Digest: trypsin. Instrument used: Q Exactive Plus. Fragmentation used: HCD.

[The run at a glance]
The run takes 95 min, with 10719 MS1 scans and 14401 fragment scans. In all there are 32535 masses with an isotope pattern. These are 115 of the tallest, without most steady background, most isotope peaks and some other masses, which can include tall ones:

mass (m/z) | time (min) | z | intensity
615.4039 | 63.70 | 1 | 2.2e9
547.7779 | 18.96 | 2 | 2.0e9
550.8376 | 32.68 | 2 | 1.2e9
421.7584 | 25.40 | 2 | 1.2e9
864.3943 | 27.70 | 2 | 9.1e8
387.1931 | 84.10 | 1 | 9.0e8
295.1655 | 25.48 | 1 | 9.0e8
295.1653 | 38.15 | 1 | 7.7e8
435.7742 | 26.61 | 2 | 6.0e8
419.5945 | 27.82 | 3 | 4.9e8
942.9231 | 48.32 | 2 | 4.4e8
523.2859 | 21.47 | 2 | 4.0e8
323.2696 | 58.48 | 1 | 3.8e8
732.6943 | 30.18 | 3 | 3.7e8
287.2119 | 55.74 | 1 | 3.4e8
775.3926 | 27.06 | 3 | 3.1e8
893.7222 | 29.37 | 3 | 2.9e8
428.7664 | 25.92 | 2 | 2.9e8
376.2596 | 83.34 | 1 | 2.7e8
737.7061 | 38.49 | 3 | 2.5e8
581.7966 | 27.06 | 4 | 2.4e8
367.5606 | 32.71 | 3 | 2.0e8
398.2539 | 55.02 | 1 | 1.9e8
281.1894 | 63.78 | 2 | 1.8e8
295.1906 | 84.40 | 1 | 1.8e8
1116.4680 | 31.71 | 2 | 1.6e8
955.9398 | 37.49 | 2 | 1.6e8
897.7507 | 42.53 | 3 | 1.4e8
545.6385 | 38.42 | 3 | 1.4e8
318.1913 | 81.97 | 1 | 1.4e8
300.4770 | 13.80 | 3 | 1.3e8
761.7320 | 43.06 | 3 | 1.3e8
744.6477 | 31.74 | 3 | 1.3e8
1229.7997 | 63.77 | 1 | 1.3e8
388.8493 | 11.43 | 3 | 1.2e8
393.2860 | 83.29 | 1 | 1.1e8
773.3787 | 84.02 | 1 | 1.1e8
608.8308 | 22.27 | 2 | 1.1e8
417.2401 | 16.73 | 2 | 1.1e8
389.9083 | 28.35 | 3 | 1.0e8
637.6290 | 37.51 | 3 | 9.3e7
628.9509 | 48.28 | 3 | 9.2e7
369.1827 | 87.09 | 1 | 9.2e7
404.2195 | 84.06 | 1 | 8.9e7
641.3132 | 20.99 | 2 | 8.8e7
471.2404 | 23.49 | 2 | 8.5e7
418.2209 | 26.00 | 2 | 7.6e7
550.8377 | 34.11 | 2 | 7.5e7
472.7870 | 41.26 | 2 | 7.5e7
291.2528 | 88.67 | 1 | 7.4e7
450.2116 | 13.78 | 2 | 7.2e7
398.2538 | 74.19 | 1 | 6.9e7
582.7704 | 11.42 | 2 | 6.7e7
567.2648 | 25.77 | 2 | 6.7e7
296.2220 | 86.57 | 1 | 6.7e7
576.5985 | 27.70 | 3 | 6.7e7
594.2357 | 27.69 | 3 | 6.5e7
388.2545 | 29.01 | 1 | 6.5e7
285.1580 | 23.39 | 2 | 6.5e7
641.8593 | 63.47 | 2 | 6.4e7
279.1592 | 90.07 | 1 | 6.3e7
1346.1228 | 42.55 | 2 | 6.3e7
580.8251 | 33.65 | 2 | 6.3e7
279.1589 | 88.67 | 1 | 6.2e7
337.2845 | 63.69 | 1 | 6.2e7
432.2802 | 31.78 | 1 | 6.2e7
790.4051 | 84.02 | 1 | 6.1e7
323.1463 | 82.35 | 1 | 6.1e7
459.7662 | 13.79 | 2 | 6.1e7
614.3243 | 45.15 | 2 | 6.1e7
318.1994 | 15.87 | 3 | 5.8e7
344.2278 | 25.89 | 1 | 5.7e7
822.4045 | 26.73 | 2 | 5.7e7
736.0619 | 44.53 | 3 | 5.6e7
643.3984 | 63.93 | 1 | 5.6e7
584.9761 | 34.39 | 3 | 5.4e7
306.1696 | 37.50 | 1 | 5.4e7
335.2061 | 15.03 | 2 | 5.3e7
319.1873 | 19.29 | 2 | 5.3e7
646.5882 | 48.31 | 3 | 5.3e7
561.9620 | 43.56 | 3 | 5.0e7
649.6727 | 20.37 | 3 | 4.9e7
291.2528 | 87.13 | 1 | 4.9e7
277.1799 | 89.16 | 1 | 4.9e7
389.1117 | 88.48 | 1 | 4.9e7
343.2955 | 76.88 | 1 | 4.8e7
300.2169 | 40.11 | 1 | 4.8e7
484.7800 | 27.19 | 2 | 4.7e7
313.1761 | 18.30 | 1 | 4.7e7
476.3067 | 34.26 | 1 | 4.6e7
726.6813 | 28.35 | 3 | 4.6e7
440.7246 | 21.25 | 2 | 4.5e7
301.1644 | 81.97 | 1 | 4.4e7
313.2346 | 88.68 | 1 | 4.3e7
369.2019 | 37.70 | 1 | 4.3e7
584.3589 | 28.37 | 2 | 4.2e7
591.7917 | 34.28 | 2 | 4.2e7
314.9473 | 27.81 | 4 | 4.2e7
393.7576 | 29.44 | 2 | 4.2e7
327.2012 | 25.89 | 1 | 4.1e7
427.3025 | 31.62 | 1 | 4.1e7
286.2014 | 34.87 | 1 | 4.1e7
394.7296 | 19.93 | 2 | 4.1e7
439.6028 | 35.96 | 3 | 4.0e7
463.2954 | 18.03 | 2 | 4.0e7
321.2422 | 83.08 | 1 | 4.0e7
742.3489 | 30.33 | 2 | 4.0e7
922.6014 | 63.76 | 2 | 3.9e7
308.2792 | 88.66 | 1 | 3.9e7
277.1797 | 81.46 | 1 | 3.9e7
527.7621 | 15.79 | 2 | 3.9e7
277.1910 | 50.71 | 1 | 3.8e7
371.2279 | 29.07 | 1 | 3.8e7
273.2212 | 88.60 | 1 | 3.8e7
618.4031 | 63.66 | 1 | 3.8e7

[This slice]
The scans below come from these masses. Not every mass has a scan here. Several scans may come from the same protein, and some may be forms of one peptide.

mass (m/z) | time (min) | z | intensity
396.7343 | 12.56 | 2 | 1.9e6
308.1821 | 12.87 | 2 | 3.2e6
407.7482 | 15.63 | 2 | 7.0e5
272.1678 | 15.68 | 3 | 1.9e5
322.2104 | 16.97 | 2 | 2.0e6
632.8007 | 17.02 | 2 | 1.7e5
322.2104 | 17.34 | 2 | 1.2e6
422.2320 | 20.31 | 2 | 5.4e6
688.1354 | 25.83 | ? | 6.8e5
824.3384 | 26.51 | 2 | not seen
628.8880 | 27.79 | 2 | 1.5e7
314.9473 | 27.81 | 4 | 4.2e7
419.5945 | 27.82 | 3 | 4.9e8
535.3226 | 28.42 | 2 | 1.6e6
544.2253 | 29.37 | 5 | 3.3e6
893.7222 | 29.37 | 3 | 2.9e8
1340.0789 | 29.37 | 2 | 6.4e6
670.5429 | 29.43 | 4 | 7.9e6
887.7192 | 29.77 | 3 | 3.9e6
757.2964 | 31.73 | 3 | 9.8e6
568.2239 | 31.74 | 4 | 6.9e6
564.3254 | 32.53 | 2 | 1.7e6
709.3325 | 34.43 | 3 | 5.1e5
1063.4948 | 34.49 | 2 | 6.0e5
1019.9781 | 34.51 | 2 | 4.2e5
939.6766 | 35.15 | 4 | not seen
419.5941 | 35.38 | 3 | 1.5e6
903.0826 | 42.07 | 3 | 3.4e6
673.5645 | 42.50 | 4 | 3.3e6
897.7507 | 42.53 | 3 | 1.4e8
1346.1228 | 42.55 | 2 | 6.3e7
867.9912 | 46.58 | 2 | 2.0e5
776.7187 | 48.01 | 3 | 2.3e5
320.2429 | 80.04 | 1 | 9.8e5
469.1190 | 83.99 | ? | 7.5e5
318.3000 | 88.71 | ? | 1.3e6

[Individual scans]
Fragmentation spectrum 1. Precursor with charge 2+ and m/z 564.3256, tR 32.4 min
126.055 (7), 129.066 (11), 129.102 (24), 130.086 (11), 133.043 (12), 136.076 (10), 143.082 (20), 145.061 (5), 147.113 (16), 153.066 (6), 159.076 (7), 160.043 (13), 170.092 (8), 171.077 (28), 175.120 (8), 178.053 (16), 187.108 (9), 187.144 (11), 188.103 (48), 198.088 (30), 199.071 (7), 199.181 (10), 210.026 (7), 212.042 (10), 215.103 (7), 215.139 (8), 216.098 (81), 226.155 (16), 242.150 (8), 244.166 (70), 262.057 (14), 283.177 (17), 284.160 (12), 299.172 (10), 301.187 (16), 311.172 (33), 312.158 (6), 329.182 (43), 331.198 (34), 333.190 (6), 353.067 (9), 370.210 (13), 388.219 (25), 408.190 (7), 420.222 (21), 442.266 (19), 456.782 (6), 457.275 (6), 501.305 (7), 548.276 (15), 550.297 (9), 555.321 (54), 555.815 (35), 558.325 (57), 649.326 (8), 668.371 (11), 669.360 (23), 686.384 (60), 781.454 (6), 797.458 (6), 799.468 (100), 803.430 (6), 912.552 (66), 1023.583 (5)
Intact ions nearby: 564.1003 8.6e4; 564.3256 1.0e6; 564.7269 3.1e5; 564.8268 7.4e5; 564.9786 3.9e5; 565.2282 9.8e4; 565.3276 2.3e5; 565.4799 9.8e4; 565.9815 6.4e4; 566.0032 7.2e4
Sequence: VSAALKDPAQK
Match confidence: 25%
Next best: anything else (75%)
Ions assigned:
  129.10 y1-H2O
  130.09 y1-NH3
  147.11 y1
  187.11 b2
  301.19 a4
  311.17 b4-H2O
  329.18 b4
  442.27 b5
  555.32 p-H2O^2
  555.82 p-NH3^2
  669.36 y6-NH3
  686.38 y6
  781.45 y7-H2O
  799.47 y7

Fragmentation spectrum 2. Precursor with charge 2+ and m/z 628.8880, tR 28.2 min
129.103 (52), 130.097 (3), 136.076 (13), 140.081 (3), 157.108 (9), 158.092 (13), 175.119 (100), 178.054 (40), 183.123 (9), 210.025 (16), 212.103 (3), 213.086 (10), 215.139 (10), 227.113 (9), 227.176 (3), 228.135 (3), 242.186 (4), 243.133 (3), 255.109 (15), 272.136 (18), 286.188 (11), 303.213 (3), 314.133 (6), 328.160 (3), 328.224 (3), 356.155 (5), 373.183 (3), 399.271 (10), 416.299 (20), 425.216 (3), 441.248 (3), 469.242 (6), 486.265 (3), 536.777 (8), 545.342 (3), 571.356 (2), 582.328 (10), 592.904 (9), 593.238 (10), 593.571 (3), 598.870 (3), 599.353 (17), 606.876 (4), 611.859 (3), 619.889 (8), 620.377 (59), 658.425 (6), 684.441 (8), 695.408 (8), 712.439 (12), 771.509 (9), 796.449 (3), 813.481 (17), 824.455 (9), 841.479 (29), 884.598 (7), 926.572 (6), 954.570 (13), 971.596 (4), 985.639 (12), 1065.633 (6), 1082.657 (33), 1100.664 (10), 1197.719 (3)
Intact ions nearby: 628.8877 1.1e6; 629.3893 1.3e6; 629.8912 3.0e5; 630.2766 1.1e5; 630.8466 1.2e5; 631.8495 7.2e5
Sequence: RDTLLLELKR
Match confidence: 99%
Ions assigned:
  157.11 y1-H2O
  158.09 y1-NH3
  175.12 y1
  215.14 TL internal
  227.18 LL internal
  242.19 LK internal
  243.13 LE internal
  255.11 b2-NH3
  272.14 b2
  286.19 y2-NH3
  303.21 y2
  328.22 TLL internal
  356.16 b3-NH3
  373.18 b3
  399.27 y3-NH3
  416.30 y3
  469.24 b4-NH3
  486.27 b4
  545.34 y4
  571.36 a5
  582.33 b5-NH3
  599.35 b5
  619.89 p-H2O^2
  620.38 p-NH3^2
  658.43 y5
  684.44 a6
  695.41 b6-NH3
  712.44 b6
  771.51 y6
  813.48 a7
  824.46 b7-NH3
  841.48 b7
  884.60 y7
  926.57 a8
  954.57 b8
  985.64 y8
  1065.63 b9-NH3
  1082.66 b9
  1100.66 y9

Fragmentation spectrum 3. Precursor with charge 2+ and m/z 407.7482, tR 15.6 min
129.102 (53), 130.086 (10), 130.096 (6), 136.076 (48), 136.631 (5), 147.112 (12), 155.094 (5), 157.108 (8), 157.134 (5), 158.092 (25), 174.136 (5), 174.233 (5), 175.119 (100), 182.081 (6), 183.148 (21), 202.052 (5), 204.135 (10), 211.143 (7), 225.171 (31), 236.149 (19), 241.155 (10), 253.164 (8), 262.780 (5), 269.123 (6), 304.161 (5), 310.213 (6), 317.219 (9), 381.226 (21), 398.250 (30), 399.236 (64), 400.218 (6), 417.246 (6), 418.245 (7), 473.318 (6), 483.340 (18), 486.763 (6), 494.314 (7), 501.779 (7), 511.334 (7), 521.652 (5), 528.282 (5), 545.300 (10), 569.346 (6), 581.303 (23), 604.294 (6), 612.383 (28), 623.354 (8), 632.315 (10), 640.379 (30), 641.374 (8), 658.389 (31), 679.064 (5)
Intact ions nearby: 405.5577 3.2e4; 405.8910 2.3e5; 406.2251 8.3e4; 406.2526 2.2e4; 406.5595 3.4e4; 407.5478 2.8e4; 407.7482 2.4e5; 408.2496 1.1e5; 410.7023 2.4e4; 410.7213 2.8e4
Sequence: RLGALER
Match confidence: 98%
Ions assigned:
  157.11 y1-H2O
  158.09 y1-NH3
  175.12 y1
  253.16 b2-NH3
  304.16 y2
  381.23 b4-NH3
  398.25 b4
  399.24 p-NH3^2
  400.22 y3-NH3
  417.25 y3
  483.34 a5
  494.31 b5-NH3
  511.33 b5
  528.28 y5-NH3
  545.30 y5
  612.38 a6
  623.35 b6-NH3
  640.38 b6
  658.39 y6

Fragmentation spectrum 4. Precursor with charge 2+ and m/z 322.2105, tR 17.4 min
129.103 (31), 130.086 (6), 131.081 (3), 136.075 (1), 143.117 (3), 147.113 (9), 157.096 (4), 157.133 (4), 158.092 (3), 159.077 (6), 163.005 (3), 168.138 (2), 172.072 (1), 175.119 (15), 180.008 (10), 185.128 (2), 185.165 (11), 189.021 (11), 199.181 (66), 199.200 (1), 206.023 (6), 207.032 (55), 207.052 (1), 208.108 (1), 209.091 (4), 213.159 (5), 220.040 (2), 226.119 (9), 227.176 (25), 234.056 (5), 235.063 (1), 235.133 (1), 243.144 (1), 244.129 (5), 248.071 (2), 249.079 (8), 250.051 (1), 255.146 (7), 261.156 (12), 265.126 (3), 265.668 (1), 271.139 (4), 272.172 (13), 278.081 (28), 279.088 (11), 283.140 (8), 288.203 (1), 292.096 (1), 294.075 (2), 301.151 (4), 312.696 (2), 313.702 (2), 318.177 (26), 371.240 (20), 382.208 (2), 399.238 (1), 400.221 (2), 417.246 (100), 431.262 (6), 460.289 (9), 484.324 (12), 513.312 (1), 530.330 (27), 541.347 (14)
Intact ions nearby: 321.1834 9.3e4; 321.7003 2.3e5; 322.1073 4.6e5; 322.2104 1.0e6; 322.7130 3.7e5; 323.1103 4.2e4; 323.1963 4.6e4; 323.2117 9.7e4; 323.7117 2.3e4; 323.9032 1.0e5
Sequence: VLVAGGK
Match confidence: 50%
Next best: anything else (50%)
Ions assigned:
  129.10 y1-H2O
  130.09 y1-NH3
  147.11 y1
  185.17 a2
  213.16 b2
  243.14 y3-H2O
  244.13 y3-NH3
  261.16 y3
  313.70 p-NH3^2
  431.26 y5

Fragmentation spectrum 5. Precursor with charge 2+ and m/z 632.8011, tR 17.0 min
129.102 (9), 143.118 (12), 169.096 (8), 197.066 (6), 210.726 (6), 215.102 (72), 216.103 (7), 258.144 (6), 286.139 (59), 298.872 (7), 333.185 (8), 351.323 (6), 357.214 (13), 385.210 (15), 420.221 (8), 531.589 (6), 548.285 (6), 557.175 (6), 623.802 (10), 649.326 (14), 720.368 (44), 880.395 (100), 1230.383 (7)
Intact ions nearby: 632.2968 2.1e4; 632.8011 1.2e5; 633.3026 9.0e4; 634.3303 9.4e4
Sequence: VDAVC(cam)ATQSGTR
Match confidence: 99%
Ions assigned:
  215.10 b2
  258.14 a3
  286.14 b3
  333.19 y3
  357.21 a4
  385.21 b4
  420.22 y4
  548.29 y5
  623.80 p-H2O^2
  649.33 y6
  720.37 y7
  880.40 y8

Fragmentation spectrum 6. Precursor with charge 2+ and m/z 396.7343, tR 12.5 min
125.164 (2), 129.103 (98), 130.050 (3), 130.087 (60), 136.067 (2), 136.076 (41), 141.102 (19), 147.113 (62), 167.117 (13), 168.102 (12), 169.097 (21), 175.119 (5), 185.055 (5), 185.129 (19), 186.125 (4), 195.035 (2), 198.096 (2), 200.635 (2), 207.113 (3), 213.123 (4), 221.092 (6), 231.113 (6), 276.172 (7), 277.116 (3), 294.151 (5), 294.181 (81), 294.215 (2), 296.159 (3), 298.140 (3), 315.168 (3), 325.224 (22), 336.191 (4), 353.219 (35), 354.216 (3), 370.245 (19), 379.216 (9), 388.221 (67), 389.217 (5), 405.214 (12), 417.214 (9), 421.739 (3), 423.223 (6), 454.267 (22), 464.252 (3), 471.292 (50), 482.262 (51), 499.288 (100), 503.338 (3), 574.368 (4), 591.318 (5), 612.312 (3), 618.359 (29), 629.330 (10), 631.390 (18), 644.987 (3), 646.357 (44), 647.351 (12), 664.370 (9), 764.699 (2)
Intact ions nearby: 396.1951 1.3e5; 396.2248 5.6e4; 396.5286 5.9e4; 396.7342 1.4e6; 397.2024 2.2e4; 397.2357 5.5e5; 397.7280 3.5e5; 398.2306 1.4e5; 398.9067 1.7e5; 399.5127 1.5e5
Sequence: unknown

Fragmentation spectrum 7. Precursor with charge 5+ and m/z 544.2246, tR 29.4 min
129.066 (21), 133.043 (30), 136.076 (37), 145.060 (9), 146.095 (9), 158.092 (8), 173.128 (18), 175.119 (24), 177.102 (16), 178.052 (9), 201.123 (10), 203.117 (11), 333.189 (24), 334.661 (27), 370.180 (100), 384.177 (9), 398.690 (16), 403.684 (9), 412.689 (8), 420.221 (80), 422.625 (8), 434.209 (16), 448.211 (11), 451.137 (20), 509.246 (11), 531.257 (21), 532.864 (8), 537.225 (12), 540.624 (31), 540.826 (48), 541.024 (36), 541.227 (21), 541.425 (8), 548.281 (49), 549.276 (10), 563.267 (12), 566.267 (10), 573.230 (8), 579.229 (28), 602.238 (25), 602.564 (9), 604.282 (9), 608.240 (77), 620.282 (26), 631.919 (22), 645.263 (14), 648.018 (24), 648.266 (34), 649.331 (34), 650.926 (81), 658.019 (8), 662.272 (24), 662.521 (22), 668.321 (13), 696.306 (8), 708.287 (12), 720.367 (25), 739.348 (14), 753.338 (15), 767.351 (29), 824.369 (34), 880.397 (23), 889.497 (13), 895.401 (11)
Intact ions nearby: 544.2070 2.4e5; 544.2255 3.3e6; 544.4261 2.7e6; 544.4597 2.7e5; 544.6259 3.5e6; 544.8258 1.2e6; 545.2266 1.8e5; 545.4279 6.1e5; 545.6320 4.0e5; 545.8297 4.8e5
Against scan 5, this peptide measures about 1452.50 Da heavier. The peaks in common include scan 5's y3, y4, y5, y6, y7 and y8.
Sequence: AGYRDGFGASGSC(cam)EVDAVC(cam)ATQSGTR plus a calcium ion in place of two protons (+37.947 Da), site not determined
Match confidence: 90%
Ions assigned:
  129.07 b2
  133.04 immonium C(cam)
  136.08 immonium Y
  145.06 SG internal
  158.09 y1-NH3
  175.12 y1
  333.19 y3
  384.18 b7^2
  403.68 b8-H2O^2
  412.69 b8^2
  420.22 y4
  448.21 b9^2
  531.26 y5-NH3
  540.62 p-H2O^5
  540.83 p-NH3^5
  541.02 p-NH3^5 13C
  541.23 p-NH3^5 13C2
  541.43 p-NH3^5 13C3
  548.28 y5
  563.27 b5
  602.24 y11^2
  620.28 b6
  649.33 y6
  708.29 b14^2
  720.37 y7
  767.35 b7
  824.37 b8
  880.40 y8
  895.40 b9

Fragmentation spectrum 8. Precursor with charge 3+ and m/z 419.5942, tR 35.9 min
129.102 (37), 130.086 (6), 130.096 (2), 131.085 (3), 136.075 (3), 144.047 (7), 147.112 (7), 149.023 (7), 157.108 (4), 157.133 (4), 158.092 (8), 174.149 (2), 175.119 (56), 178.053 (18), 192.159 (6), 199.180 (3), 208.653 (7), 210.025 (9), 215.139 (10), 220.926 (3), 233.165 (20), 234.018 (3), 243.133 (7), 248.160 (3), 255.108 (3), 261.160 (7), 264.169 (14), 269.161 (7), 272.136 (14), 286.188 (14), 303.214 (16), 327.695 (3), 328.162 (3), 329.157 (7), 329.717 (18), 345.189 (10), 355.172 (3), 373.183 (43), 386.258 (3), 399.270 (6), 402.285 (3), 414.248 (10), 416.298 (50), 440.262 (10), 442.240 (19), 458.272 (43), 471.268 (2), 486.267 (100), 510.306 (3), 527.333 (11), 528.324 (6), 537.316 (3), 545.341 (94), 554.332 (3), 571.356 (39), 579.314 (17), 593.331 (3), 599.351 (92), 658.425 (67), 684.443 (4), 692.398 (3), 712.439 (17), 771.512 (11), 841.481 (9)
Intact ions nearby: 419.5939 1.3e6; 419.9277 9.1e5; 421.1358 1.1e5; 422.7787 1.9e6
Same neutral mass as scan 2, in a different charge state, but 8 min later. Recurring here: scan 2's b6, b7, y1, y2, y3, y4, y5 and y6.
Sequence: RDTLLLELKR
Match confidence: 99%
Ions assigned:
  157.11 y1-H2O
  158.09 y1-NH3
  175.12 y1
  208.65 y3^2
  215.14 TL internal
  243.13 LE internal
  255.11 b2-NH3
  264.17 y4-H2O^2
  272.14 b2
  286.19 y2-NH3
  303.21 y2
  329.72 y5^2
  345.19 a3
  355.17 b3-H2O
  373.18 b3
  386.26 y6^2
  399.27 y3-NH3
  416.30 y3
  458.27 a4
  486.27 b4
  527.33 y4-H2O
  545.34 y4
  571.36 a5
  599.35 b5
  658.43 y5
  684.44 a6
  712.44 b6
  771.51 y6
  841.48 b7

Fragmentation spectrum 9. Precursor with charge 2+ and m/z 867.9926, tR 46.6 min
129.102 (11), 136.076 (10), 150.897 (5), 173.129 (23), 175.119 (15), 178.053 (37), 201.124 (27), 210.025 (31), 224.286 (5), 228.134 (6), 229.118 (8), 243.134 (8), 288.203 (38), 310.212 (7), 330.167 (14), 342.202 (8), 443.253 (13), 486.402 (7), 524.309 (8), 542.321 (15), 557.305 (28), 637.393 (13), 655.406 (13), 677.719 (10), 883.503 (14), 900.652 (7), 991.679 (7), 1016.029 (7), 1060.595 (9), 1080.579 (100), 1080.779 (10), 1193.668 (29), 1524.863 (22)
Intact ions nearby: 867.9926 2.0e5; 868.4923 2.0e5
Sequence: TVELVLPANLQPGDLR
Match confidence: 99%
Ions assigned:
  173.13 a2
  175.12 y1
  201.12 b2
  228.13 NL internal
  229.12 VE internal
  243.13 EL internal
  288.20 y2
  310.21 VLP internal
  330.17 b3
  342.20 VEL internal
  443.25 b4
  524.31 b5-H2O
  542.32 b5
  557.31 y5
  637.39 b6-H2O
  655.41 b6
  1080.58 y10
  1193.67 y11

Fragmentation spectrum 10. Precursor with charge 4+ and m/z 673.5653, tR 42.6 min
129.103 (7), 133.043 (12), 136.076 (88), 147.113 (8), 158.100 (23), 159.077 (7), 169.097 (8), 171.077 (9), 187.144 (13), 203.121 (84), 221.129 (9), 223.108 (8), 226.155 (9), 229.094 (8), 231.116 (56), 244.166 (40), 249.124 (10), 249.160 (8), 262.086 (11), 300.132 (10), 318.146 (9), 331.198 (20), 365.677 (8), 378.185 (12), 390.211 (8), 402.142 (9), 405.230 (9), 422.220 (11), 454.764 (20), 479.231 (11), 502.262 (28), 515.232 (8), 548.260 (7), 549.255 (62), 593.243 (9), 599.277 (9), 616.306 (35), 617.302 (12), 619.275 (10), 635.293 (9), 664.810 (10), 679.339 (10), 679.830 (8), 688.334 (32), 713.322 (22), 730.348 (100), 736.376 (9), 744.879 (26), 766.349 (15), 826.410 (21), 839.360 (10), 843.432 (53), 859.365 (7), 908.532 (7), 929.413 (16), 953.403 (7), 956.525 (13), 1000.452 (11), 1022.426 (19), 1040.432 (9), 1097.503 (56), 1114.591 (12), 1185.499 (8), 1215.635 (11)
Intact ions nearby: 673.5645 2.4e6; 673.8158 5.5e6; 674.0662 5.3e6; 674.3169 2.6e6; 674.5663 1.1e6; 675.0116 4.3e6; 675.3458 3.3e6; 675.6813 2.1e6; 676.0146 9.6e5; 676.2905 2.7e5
Sequence: MVFTSSADGGSYIC(cam)TGTLLNNGNSPK
Match confidence: 99%
Ions assigned:
  129.10 y1-H2O
  133.04 immonium C(cam)
  136.08 immonium Y
  147.11 y1
  159.08 SA internal
  203.12 a2
  221.13 FT-CO internal
  226.16 y2-H2O
  229.09 NN internal
  231.12 b2
  244.17 y2
  249.12 FT internal
  262.09 C(cam)T internal
  331.20 y3
  365.68 y7^2
  378.19 b3
  422.22 y8^2
  479.23 b4
  502.26 y5
  599.28 y6-NH3
  616.31 y6
  688.33 y13^2
  713.32 y7-NH3
  730.35 y7
  744.88 y14^2
  826.41 y15^2
  839.36 b8
  843.43 y8
  953.40 b10
  956.53 y9
  1022.43 b11-H2O
  1040.43 b11
  1114.59 y11
  1185.50 b12-H2O
  1215.64 y12

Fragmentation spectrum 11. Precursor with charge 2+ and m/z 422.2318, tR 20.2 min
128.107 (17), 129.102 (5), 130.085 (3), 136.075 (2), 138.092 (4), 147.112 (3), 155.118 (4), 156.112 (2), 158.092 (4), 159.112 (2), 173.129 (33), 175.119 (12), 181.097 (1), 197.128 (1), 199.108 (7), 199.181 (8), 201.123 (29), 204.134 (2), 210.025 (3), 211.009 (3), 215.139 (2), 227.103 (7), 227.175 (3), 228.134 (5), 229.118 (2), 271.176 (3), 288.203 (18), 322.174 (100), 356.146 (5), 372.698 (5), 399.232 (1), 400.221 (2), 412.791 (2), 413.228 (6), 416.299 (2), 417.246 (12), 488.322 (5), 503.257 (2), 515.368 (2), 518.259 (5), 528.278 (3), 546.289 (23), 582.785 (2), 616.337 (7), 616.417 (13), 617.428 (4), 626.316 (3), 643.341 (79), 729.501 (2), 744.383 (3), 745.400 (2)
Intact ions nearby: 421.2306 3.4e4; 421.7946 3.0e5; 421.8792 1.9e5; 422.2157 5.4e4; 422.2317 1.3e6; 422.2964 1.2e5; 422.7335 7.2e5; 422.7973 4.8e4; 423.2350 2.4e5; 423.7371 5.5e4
Sequence: LSPEEIR
Match confidence: 95%
Ions assigned:
  158.09 y1-NH3
  173.13 a2
  175.12 y1
  199.11 PE-CO internal
  201.12 b2
  227.10 PE internal
  271.18 y2-NH3
  288.20 y2
  322.17 y5^2
  356.15 PEE internal
  399.23 y3-H2O
  400.22 y3-NH3
  413.23 p-H2O^2
  417.25 y3
  528.28 y4-H2O
  546.29 y4
  626.32 y5-NH3
  643.34 y5

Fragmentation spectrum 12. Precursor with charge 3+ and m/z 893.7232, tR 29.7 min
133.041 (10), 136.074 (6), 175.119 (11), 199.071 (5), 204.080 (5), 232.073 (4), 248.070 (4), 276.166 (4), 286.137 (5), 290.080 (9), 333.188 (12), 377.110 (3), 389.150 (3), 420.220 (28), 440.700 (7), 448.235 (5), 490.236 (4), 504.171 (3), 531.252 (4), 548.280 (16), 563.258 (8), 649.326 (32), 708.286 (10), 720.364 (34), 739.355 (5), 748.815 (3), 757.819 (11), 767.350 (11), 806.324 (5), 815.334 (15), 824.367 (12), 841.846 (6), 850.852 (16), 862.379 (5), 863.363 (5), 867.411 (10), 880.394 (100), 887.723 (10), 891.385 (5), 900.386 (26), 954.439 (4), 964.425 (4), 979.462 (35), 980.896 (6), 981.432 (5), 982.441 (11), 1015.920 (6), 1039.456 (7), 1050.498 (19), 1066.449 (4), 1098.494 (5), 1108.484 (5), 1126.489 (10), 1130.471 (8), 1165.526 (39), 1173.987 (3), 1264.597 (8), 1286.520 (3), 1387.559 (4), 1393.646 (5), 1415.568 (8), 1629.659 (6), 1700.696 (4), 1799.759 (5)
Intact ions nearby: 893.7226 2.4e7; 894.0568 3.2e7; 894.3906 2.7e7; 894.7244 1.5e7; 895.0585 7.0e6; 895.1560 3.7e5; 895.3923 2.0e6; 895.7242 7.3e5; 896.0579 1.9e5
Against scan 7, this peptide measures about 37.94 Da lighter. The peaks in common include that scan's b14^2, y1, y3, y4, y5, y6, y7 and y8.
Sequence: AGYRDGFGASGSC(cam)EVDAVC(cam)ATQSGTR
Match confidence: 99%
Ions assigned:
  136.07 immonium Y
  175.12 y1
  248.07 SC(cam) internal
  276.17 y2
  290.08 C(cam)E internal
  333.19 y3
  377.11 SC(cam)E internal
  389.15 C(cam)EV internal
  420.22 y4
  440.70 y8^2
  448.24 b4
  490.24 y9^2
  531.25 y5-NH3
  548.28 y5
  563.26 b5
  649.33 y6
  708.29 b14^2
  720.36 y7
  739.36 a7
  748.82 b15-H2O^2
  757.82 b15^2
  767.35 b7
  806.32 b16-H2O^2
  815.33 b16^2
  824.37 b8
  841.85 b17-H2O^2
  850.85 b17^2
  862.38 y8-H2O
  863.36 y8-NH3
  880.39 y8
  887.72 p-H2O^3
  891.39 b18-H2O^2
  900.39 b18^2
  954.44 a10
  964.43 b10-H2O
  979.46 y9
  982.44 b10
  1015.92 b20^2
  1039.46 b11
  1050.50 y10
  1066.45 b21^2
  1098.49 a12
  1108.48 b12-H2O
  1126.49 b12
  1130.47 b22^2
  1165.53 y11
  1173.99 b23^2
  1264.60 y12
  1286.52 b13
  1393.65 y13
  1415.57 b14
  1629.66 b16
  1700.70 b17
  1799.76 b18

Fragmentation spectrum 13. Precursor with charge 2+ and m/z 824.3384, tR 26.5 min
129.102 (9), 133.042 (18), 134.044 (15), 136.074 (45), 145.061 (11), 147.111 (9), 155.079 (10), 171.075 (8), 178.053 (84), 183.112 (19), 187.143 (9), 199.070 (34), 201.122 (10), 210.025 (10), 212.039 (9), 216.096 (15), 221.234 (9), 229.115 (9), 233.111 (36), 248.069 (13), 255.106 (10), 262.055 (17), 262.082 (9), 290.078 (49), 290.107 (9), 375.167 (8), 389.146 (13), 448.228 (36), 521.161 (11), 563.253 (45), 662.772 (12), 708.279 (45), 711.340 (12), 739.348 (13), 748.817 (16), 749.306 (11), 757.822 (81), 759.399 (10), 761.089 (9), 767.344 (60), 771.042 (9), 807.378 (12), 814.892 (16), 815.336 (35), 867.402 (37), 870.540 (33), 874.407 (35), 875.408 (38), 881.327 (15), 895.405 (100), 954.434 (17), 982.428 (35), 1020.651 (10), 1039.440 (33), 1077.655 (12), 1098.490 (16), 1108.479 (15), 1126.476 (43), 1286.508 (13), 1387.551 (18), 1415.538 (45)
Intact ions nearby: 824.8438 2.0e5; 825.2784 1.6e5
Against scan 12, the neutral mass is about 1031.49 Da lighter. Shared peaks include that scan's b7, b10, b11, b12, b13, b14, b14^2 and b15^2. Moved by the same mass: scan 12's y11 to 134.04 (y1 here), y12 to 233.11 (y2 here).
Sequence: AGYRDGFGASGSC(cam)EVD
Match confidence: 99%
Ions assigned:
  133.04 immonium C(cam)
  134.04 y1
  136.07 immonium Y
  145.06 SG internal
  201.12 EV-CO internal
  216.10 GAS internal
  229.12 EV internal
  233.11 y2
  248.07 SC(cam) internal
  262.08 C(cam)E-CO internal
  290.08 C(cam)E internal
  389.15 C(cam)EV internal
  448.23 b4
  563.25 b5
  708.28 b14^2
  739.35 a7
  748.82 b15-H2O^2
  749.31 b15-NH3^2
  757.82 b15^2
  767.34 b7
  815.34 p-H2O^2
  867.40 a9
  881.33 y9
  895.41 b9
  954.43 a10
  982.43 b10
  1039.44 b11
  1098.49 a12
  1108.48 b12-H2O
  1126.48 b12
  1286.51 b13
  1387.55 a14
  1415.54 b14

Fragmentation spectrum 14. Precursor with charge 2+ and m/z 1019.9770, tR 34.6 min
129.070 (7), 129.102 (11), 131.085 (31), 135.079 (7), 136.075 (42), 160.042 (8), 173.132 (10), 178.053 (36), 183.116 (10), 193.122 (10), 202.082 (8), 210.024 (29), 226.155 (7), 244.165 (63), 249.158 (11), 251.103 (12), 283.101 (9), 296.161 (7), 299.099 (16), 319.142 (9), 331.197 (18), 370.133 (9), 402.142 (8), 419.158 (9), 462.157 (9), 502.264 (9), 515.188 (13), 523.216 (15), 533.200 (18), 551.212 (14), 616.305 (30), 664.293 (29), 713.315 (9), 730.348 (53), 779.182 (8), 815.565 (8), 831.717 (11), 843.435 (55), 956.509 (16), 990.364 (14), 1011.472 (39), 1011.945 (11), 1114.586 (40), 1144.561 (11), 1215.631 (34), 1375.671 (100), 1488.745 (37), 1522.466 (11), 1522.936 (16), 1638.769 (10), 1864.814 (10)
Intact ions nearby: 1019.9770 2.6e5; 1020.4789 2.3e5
Relative to scan 10, this peptide measures about 652.29 Da lighter. Recurring here: that scan's y3, y5, y6, y7, y8, y9, y11 and y12.
Sequence: ADGGSYIC(cam)TGTLLNNGNSPK
Match confidence: 99%
Ions assigned:
  129.10 y1-H2O
  136.08 immonium Y
  202.08 NS internal
  226.16 y2-H2O
  244.17 y2
  251.10 SY internal
  283.10 b4-H2O
  331.20 y3
  370.13 b5-H2O
  502.26 y5
  523.22 a6
  533.20 b6-H2O
  551.21 b6
  616.31 y6
  664.29 b7
  713.32 y7-NH3
  730.35 y7
  843.44 y8
  956.51 y9
  1011.47 p-NH3^2
  1114.59 y11
  1215.63 y12
  1375.67 y13
  1488.75 y14

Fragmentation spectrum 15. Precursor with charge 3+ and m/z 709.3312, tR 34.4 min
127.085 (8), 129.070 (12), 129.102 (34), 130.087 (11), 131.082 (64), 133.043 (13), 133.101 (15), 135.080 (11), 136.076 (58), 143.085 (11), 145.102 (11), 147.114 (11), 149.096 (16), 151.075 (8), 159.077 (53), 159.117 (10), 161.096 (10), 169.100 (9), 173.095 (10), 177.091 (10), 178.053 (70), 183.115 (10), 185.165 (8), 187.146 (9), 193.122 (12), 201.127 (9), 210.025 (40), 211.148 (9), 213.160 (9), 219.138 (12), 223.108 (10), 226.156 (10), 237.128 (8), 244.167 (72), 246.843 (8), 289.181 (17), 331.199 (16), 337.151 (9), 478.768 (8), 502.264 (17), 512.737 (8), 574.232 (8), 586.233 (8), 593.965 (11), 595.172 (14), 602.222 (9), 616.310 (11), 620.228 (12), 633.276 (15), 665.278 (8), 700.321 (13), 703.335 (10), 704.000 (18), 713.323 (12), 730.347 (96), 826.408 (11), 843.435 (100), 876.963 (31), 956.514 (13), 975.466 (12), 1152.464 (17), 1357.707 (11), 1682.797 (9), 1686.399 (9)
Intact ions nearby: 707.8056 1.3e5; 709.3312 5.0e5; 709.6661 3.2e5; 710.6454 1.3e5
Compared with scan 14, the neutral mass is about 87.03 Da heavier. The peaks in common include that scan's y2, y3, y5, y6, y7, y8 and y9.
Sequence: SADGGSYIC(cam)TGTLLNNGNSPK
Match confidence: 99%
Ions assigned:
  129.10 y1-H2O
  130.09 y1-NH3
  131.08 a2
  133.04 immonium C(cam)
  136.08 immonium Y
  147.11 y1
  159.08 b2
  226.16 y2-H2O
  244.17 y2
  331.20 y3
  478.77 y9^2
  502.26 y5
  616.31 y6
  620.23 b7-H2O
  703.34 p-H2O^3
  713.32 y7-NH3
  730.35 y7
  826.41 y15^2
  843.44 y8
  956.51 y9
  975.47 y19-H2O^2
  1152.46 b12-H2O

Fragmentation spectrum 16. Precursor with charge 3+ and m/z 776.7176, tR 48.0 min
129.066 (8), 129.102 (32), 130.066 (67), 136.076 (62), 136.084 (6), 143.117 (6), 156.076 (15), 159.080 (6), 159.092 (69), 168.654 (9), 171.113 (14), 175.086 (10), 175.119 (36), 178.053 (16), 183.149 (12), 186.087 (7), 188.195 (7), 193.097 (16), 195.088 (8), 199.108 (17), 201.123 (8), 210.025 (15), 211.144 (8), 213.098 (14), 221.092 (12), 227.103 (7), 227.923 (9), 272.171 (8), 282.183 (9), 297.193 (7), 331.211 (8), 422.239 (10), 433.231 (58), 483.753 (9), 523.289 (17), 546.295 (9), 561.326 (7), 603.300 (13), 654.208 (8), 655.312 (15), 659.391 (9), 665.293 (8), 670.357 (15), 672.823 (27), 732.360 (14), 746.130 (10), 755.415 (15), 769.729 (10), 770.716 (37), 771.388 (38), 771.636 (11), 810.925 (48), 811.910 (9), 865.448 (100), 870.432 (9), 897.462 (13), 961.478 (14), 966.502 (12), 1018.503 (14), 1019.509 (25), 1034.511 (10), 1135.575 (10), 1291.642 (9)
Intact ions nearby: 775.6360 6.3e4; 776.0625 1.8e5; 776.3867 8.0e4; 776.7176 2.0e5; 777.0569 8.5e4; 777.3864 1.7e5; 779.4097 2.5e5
Sequence: TPPAGVFYQGWSATPIANGSLGH
Match confidence: 90%
Ions assigned:
  129.07 AG internal
  136.08 immonium Y
  156.08 y1
  159.09 immonium W
  171.11 a2
  183.15 PI-CO internal
  186.09 QG internal
  195.09 y2-H2O
  199.11 b2
  201.12 SL internal
  211.14 PI internal
  213.10 y2
  282.18 PIA internal
  422.24 PPAGV internal
  433.23 y9^2
  483.75 y10^2
  523.29 b6
  655.31 y7
  670.36 b7
  770.72 p-H2O^3
  865.45 y9
  961.48 b9
  966.50 y10
  1018.50 b10

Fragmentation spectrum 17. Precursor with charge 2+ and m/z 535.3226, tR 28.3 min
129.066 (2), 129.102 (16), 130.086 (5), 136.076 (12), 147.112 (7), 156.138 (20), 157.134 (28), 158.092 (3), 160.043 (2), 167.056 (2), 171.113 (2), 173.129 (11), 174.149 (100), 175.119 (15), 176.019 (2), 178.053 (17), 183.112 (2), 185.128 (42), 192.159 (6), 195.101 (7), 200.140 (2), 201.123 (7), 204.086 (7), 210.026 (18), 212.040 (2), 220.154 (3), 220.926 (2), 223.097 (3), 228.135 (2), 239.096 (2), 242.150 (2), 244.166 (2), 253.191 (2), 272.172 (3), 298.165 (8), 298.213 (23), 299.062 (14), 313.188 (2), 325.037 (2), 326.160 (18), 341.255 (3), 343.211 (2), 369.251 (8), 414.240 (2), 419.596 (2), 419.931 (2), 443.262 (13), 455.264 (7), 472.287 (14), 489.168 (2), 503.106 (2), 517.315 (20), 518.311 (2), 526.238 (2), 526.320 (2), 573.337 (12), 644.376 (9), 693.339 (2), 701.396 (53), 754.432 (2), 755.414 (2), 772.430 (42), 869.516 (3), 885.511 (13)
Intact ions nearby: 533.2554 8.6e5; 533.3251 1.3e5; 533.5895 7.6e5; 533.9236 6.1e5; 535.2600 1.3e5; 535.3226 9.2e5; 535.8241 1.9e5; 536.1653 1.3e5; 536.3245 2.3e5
Sequence: LALAGGLDALR
Match confidence: 80%
Next best: anything else (20%)
Ions assigned:
  157.13 a2
  158.09 y1-NH3
  175.12 y1
  185.13 b2
  228.14 GGL internal
  242.15 LAG internal
  298.21 b3
  313.19 ALAG internal
  341.26 a4
  369.25 b4
  443.26 y9^2
  526.32 p-H2O^2
  644.38 y6
  701.40 y7
  772.43 y8
  885.51 y9

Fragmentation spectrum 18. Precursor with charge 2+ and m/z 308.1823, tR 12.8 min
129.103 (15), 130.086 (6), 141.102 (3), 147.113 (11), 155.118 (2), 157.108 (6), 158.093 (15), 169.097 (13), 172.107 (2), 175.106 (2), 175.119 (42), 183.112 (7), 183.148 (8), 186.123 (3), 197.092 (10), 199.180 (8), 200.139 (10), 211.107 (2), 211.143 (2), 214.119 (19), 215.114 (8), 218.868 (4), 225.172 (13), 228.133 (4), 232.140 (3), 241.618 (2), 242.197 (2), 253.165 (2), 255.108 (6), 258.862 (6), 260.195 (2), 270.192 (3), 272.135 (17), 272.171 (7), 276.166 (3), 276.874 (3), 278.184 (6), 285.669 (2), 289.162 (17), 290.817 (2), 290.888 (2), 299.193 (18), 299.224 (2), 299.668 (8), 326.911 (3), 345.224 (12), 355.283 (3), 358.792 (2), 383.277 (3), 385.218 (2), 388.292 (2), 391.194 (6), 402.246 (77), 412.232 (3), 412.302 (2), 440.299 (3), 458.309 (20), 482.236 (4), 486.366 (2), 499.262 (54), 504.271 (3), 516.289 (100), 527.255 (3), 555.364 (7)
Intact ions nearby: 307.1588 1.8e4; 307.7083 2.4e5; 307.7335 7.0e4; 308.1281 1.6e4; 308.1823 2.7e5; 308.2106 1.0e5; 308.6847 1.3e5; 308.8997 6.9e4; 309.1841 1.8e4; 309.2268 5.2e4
Sequence: VGGGIGR
Match confidence: 30%
Next best: VGGGLGR (30%); anything else (40%)
Ions assigned (first sequence):
  129.10 a2
  157.11 y1-H2O
  158.09 y1-NH3
  175.12 y1
  186.12 a3
  214.12 b3
  215.11 y2-NH3
  228.13 GGI internal
  232.14 y2
  299.67 p-NH3^2
  345.22 y3
  385.22 y4-NH3
  402.25 y4
  499.26 y6-NH3
  516.29 y6

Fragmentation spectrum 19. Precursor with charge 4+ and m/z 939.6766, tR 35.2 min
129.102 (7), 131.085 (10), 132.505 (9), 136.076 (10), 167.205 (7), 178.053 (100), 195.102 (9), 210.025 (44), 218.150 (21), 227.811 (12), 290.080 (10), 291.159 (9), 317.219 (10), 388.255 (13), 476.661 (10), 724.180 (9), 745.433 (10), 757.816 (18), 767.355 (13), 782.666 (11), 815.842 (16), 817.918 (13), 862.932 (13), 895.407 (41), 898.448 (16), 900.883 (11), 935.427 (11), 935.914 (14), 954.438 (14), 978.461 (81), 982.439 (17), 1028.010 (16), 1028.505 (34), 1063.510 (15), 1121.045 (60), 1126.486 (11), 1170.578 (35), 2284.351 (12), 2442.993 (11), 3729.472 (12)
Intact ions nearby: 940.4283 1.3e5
Sequence: AGYRDGFGASGSC(cam)EVDAVC(cam)ATQSGTRAYDNATAAVAK picked at isotope +1
Match confidence: 90%
Ions assigned:
  129.10 y1-H2O
  136.08 immonium Y
  218.15 y2
  290.08 C(cam)E internal
  317.22 y3
  388.26 y4
  745.43 y8
  757.82 b15^2
  767.36 b7
  862.93 y17^2
  895.41 b9
  898.45 y18^2
  954.44 a10
  978.46 y19^2
  982.44 b10
  1028.01 y20^2
  1028.51 y20^2 13C
  1063.51 y21^2
  1121.05 y22^2
  1126.49 b12
  1170.58 y23^2

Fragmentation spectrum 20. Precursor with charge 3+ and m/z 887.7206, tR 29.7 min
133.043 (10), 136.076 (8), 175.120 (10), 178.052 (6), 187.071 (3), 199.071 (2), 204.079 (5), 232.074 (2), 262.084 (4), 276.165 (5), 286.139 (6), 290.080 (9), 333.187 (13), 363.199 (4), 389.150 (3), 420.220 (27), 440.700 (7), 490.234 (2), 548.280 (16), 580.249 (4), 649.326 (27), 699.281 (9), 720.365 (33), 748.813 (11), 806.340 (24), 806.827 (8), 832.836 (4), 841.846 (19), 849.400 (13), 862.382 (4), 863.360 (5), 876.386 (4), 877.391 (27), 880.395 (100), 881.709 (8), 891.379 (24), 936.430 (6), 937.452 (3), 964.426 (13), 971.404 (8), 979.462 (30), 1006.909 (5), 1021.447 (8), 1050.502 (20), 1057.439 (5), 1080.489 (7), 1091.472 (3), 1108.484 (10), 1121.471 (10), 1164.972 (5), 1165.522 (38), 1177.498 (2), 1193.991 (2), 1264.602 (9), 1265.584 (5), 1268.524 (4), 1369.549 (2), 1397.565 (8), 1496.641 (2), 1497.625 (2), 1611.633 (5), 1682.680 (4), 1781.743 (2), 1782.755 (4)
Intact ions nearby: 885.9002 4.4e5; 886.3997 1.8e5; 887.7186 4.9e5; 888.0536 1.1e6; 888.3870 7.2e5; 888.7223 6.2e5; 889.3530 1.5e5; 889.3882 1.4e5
Relative to scan 12, the neutral mass is about 18.01 Da lighter. Recurring here: scan 12's y7, y8, y8^2, y9, y9^2, y10, y11 and y12. Shifted by that mass: scan 12's b10 to 964.43, b11 to 1021.45, b12 to 1108.48, b13 to 1268.52, b14 to 1397.57.
Sequence: AGYRD(-h2o)GFGASGSC(cam)EVDAVC(cam)ATQSGTR
Match confidence: 85%
Next best: anything else (15%)
Ions assigned:
  133.04 immonium C(cam)
  136.08 immonium Y
  175.12 y1
  187.07 DA internal
  204.08 C(cam)A-CO internal
  232.07 C(cam)A internal
  262.08 C(cam)E-CO internal
  276.17 y2
  286.14 VDA internal
  290.08 C(cam)E internal
  333.19 y3
  389.15 C(cam)EV internal
  420.22 y4
  440.70 y8^2
  490.23 y9^2
  548.28 y5
  649.33 y6
  699.28 b14^2
  720.37 y7
  748.81 b15^2
  806.34 b16^2
  832.84 b17-H2O^2
  841.85 b17^2
  849.40 a9
  862.38 y8-H2O
  863.36 y8-NH3
  877.39 b9
  880.40 y8
  881.71 p-H2O^3
  891.38 b18^2
  936.43 a10
  964.43 b10
  971.40 b19^2
  979.46 y9
  1006.91 b20^2
  1021.45 b11
  1050.50 y10
  1057.44 b21^2
  1080.49 a12
  1091.47 b12-NH3
  1108.48 b12
  1121.47 b22^2
  1164.97 b23^2
  1165.52 y11
  1264.60 y12
  1268.52 b13
  1397.57 b14
  1496.64 b15
  1611.63 b16
  1682.68 b17
  1781.74 b18
  1782.76 b18 13C

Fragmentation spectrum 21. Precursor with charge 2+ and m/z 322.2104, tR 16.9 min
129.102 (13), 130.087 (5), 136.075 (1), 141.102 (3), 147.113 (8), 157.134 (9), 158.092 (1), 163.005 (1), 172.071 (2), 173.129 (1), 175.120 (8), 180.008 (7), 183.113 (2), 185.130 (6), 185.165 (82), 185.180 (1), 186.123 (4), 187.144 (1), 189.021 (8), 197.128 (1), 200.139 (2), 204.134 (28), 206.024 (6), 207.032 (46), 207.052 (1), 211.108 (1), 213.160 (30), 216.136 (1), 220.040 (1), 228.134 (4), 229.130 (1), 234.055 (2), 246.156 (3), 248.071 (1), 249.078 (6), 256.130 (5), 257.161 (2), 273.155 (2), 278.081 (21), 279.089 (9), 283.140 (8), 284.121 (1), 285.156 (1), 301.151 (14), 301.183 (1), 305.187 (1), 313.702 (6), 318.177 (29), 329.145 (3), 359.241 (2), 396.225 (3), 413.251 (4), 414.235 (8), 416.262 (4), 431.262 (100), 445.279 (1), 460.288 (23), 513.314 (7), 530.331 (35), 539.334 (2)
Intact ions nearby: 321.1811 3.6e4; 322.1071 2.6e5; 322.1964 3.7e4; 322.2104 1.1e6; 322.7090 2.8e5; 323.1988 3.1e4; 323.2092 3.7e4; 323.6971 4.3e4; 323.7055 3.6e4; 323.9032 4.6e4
Sequence: VLVAGGK
Match confidence: 45%
Next best: anything else (55%)
Ions assigned:
  129.10 y1-H2O
  130.09 y1-NH3
  147.11 y1
  185.17 a2
  186.12 y2-H2O
  204.13 y2
  213.16 b2
  216.14 y5^2
  228.13 VAG internal
  285.16 VAGG internal
  414.24 y5-NH3
  431.26 y5

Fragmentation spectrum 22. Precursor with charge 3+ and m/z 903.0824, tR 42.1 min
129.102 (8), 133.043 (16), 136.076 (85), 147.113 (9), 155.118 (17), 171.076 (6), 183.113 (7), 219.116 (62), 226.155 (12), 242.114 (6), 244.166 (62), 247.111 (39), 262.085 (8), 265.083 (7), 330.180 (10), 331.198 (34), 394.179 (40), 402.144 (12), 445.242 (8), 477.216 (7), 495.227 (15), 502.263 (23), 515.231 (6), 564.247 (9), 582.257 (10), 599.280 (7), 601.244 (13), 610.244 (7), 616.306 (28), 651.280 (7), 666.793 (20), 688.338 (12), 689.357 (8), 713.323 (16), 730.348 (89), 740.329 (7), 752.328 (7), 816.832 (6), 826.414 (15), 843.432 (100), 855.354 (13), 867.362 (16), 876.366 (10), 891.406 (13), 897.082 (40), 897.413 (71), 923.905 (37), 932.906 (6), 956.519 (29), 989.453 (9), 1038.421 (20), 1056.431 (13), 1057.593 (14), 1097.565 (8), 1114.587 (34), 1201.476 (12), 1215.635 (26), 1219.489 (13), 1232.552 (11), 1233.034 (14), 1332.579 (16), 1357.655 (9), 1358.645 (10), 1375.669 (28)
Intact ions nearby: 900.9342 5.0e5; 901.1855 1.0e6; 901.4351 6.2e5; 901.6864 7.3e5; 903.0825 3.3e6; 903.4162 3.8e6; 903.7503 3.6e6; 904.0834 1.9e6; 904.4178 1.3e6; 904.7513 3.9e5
Relative to scan 10, this peptide measures about 15.99 Da heavier. The peaks in common include scan 10's y6, y7, y8, y9, y11, y12, y13^2 and y15^2. Shifted by that mass: that scan's b2 to 247.11, b3 to 394.18, b4 to 495.23, b8 to 855.35, b11 to 1056.43.
Sequence: M(ox)VFTSSADGGSYIC(cam)TGTLLNNGNSPK
Match confidence: 99%
Ions assigned:
  129.10 y1-H2O
  133.04 immonium C(cam)
  136.08 immonium Y
  147.11 y1
  183.11 b2-CH4SO
  219.12 a2
  226.16 y2-H2O
  244.17 y2
  247.11 b2
  262.09 C(cam)T internal
  330.18 b3-CH4SO
  331.20 y3
  394.18 b3
  445.24 y4
  477.22 b4-H2O
  495.23 b4
  502.26 y5
  564.25 b5-H2O
  582.26 b5
  599.28 y6-NH3
  616.31 y6
  651.28 b6-H2O
  688.34 y13^2
  713.32 y7-NH3
  730.35 y7
  740.33 b7
  826.41 y15^2
  843.43 y8
  855.35 b8
  897.08 p-H2O^3
  897.41 p-NH3^3
  956.52 y9
  1038.42 b11-H2O
  1056.43 b11
  1097.57 y11-NH3
  1114.59 y11
  1201.48 b12-H2O
  1215.64 y12
  1219.49 b12
  1332.58 b13
  1357.66 y13-H2O
  1358.65 y13-NH3
  1375.67 y13

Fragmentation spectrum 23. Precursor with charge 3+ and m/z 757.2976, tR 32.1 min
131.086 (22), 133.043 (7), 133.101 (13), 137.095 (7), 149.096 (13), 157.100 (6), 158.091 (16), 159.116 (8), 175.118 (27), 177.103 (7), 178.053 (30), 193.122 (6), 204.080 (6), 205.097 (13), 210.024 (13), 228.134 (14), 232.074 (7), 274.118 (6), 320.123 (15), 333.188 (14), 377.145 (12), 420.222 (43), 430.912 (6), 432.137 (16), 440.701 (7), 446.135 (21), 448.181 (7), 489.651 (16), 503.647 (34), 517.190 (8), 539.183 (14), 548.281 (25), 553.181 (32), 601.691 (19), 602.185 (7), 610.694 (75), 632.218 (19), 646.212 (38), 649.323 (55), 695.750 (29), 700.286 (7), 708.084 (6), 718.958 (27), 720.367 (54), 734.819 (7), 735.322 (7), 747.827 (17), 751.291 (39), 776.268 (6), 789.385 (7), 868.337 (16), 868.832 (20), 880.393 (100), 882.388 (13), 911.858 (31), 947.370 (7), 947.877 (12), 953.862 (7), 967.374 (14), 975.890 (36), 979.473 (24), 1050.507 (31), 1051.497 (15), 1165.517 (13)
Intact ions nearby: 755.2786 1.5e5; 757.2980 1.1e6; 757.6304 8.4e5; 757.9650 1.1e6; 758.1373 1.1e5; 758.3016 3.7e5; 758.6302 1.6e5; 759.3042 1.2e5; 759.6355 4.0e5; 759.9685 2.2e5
Against scan 7, the neutral mass is about 447.22 Da lighter. Shared peaks include that scan's y1, y3, y4, y5, y6, y7 and y8. Shifted by that mass: that scan's b8 to 377.15 (b4 here), b9 to 448.18 (b5 here).
Sequence: DGFGASGSC(cam)EVDAVC(cam)ATQSGTR with a calcium ion in place of two protons (+37.947 Da) (unlocalised)
Match confidence: 90%
Ions assigned:
  133.04 immonium C(cam)
  158.09 y1-NH3
  175.12 y1
  177.10 GF-CO internal
  204.08 C(cam)A-CO internal
  205.10 GF internal
  232.07 C(cam)A internal
  320.12 b3
  333.19 y3
  377.15 b4
  420.22 y4
  440.70 y8^2
  448.18 b5
  548.28 y5
  649.32 y6
  718.96 y21^3
  720.37 y7
  751.29 p-H2O^3
  868.34 y16^2
  868.83 y16^2 13C
  880.39 y8
  911.86 y17^2
  947.37 y18^2
  947.88 y18^2 13C
  967.37 y19-NH3^2
  975.89 y19^2
  979.47 y9
  1050.51 y10
  1165.52 y11

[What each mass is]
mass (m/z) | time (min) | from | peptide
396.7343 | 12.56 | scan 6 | unknown
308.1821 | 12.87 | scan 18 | VGGGIGR (only a guess)
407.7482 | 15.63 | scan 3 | RLGALER
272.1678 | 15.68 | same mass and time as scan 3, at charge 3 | RLGALER
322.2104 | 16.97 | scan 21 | VLVAGGK (only a guess)
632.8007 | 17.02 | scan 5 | VDAVC(cam)ATQSGTR
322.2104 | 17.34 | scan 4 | VLVAGGK (uncertain)
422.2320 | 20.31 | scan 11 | LSPEEIR
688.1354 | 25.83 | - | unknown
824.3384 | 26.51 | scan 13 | AGYRDGFGASGSC(cam)EVD
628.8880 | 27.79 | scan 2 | RDTLLLELKR
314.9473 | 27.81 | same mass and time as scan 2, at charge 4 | RDTLLLELKR
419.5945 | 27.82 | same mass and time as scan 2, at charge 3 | RDTLLLELKR
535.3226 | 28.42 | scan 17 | LALAGGLDALR (uncertain)
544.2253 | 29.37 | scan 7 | AGYRDGFGASGSC(cam)EVDAVC(cam)ATQSGTR with a calcium ion in place of two protons (+37.947 Da) (unlocalised)
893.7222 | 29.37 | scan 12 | AGYRDGFGASGSC(cam)EVDAVC(cam)ATQSGTR
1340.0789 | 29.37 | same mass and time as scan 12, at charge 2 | AGYRDGFGASGSC(cam)EVDAVC(cam)ATQSGTR
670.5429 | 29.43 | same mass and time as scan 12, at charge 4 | AGYRDGFGASGSC(cam)EVDAVC(cam)ATQSGTR
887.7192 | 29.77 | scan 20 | AGYRD(-h2o)GFGASGSC(cam)EVDAVC(cam)ATQSGTR
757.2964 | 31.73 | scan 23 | DGFGASGSC(cam)EVDAVC(cam)ATQSGTR and a calcium ion in place of two protons (+37.947 Da), position not fixed by the fragments
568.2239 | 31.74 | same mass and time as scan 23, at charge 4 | DGFGASGSC(cam)EVDAVC(cam)ATQSGTR + a calcium ion in place of two protons (+37.947 Da) (site open)
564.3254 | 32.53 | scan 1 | VSAALKDPAQK (only a guess)
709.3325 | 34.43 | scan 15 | SADGGSYIC(cam)TGTLLNNGNSPK
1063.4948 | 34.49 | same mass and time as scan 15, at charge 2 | SADGGSYIC(cam)TGTLLNNGNSPK
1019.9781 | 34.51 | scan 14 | ADGGSYIC(cam)TGTLLNNGNSPK
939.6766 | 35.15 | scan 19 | AGYRDGFGASGSC(cam)EVDAVC(cam)ATQSGTRAYDNATAAVAK picked at isotope +1
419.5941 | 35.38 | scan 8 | RDTLLLELKR
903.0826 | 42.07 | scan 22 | M(ox)VFTSSADGGSYIC(cam)TGTLLNNGNSPK
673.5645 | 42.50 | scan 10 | MVFTSSADGGSYIC(cam)TGTLLNNGNSPK
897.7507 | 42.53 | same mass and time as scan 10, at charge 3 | MVFTSSADGGSYIC(cam)TGTLLNNGNSPK
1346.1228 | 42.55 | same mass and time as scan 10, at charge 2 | MVFTSSADGGSYIC(cam)TGTLLNNGNSPK
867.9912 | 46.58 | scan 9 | TVELVLPANLQPGDLR
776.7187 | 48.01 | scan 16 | TPPAGVFYQGWSATPIANGSLGH
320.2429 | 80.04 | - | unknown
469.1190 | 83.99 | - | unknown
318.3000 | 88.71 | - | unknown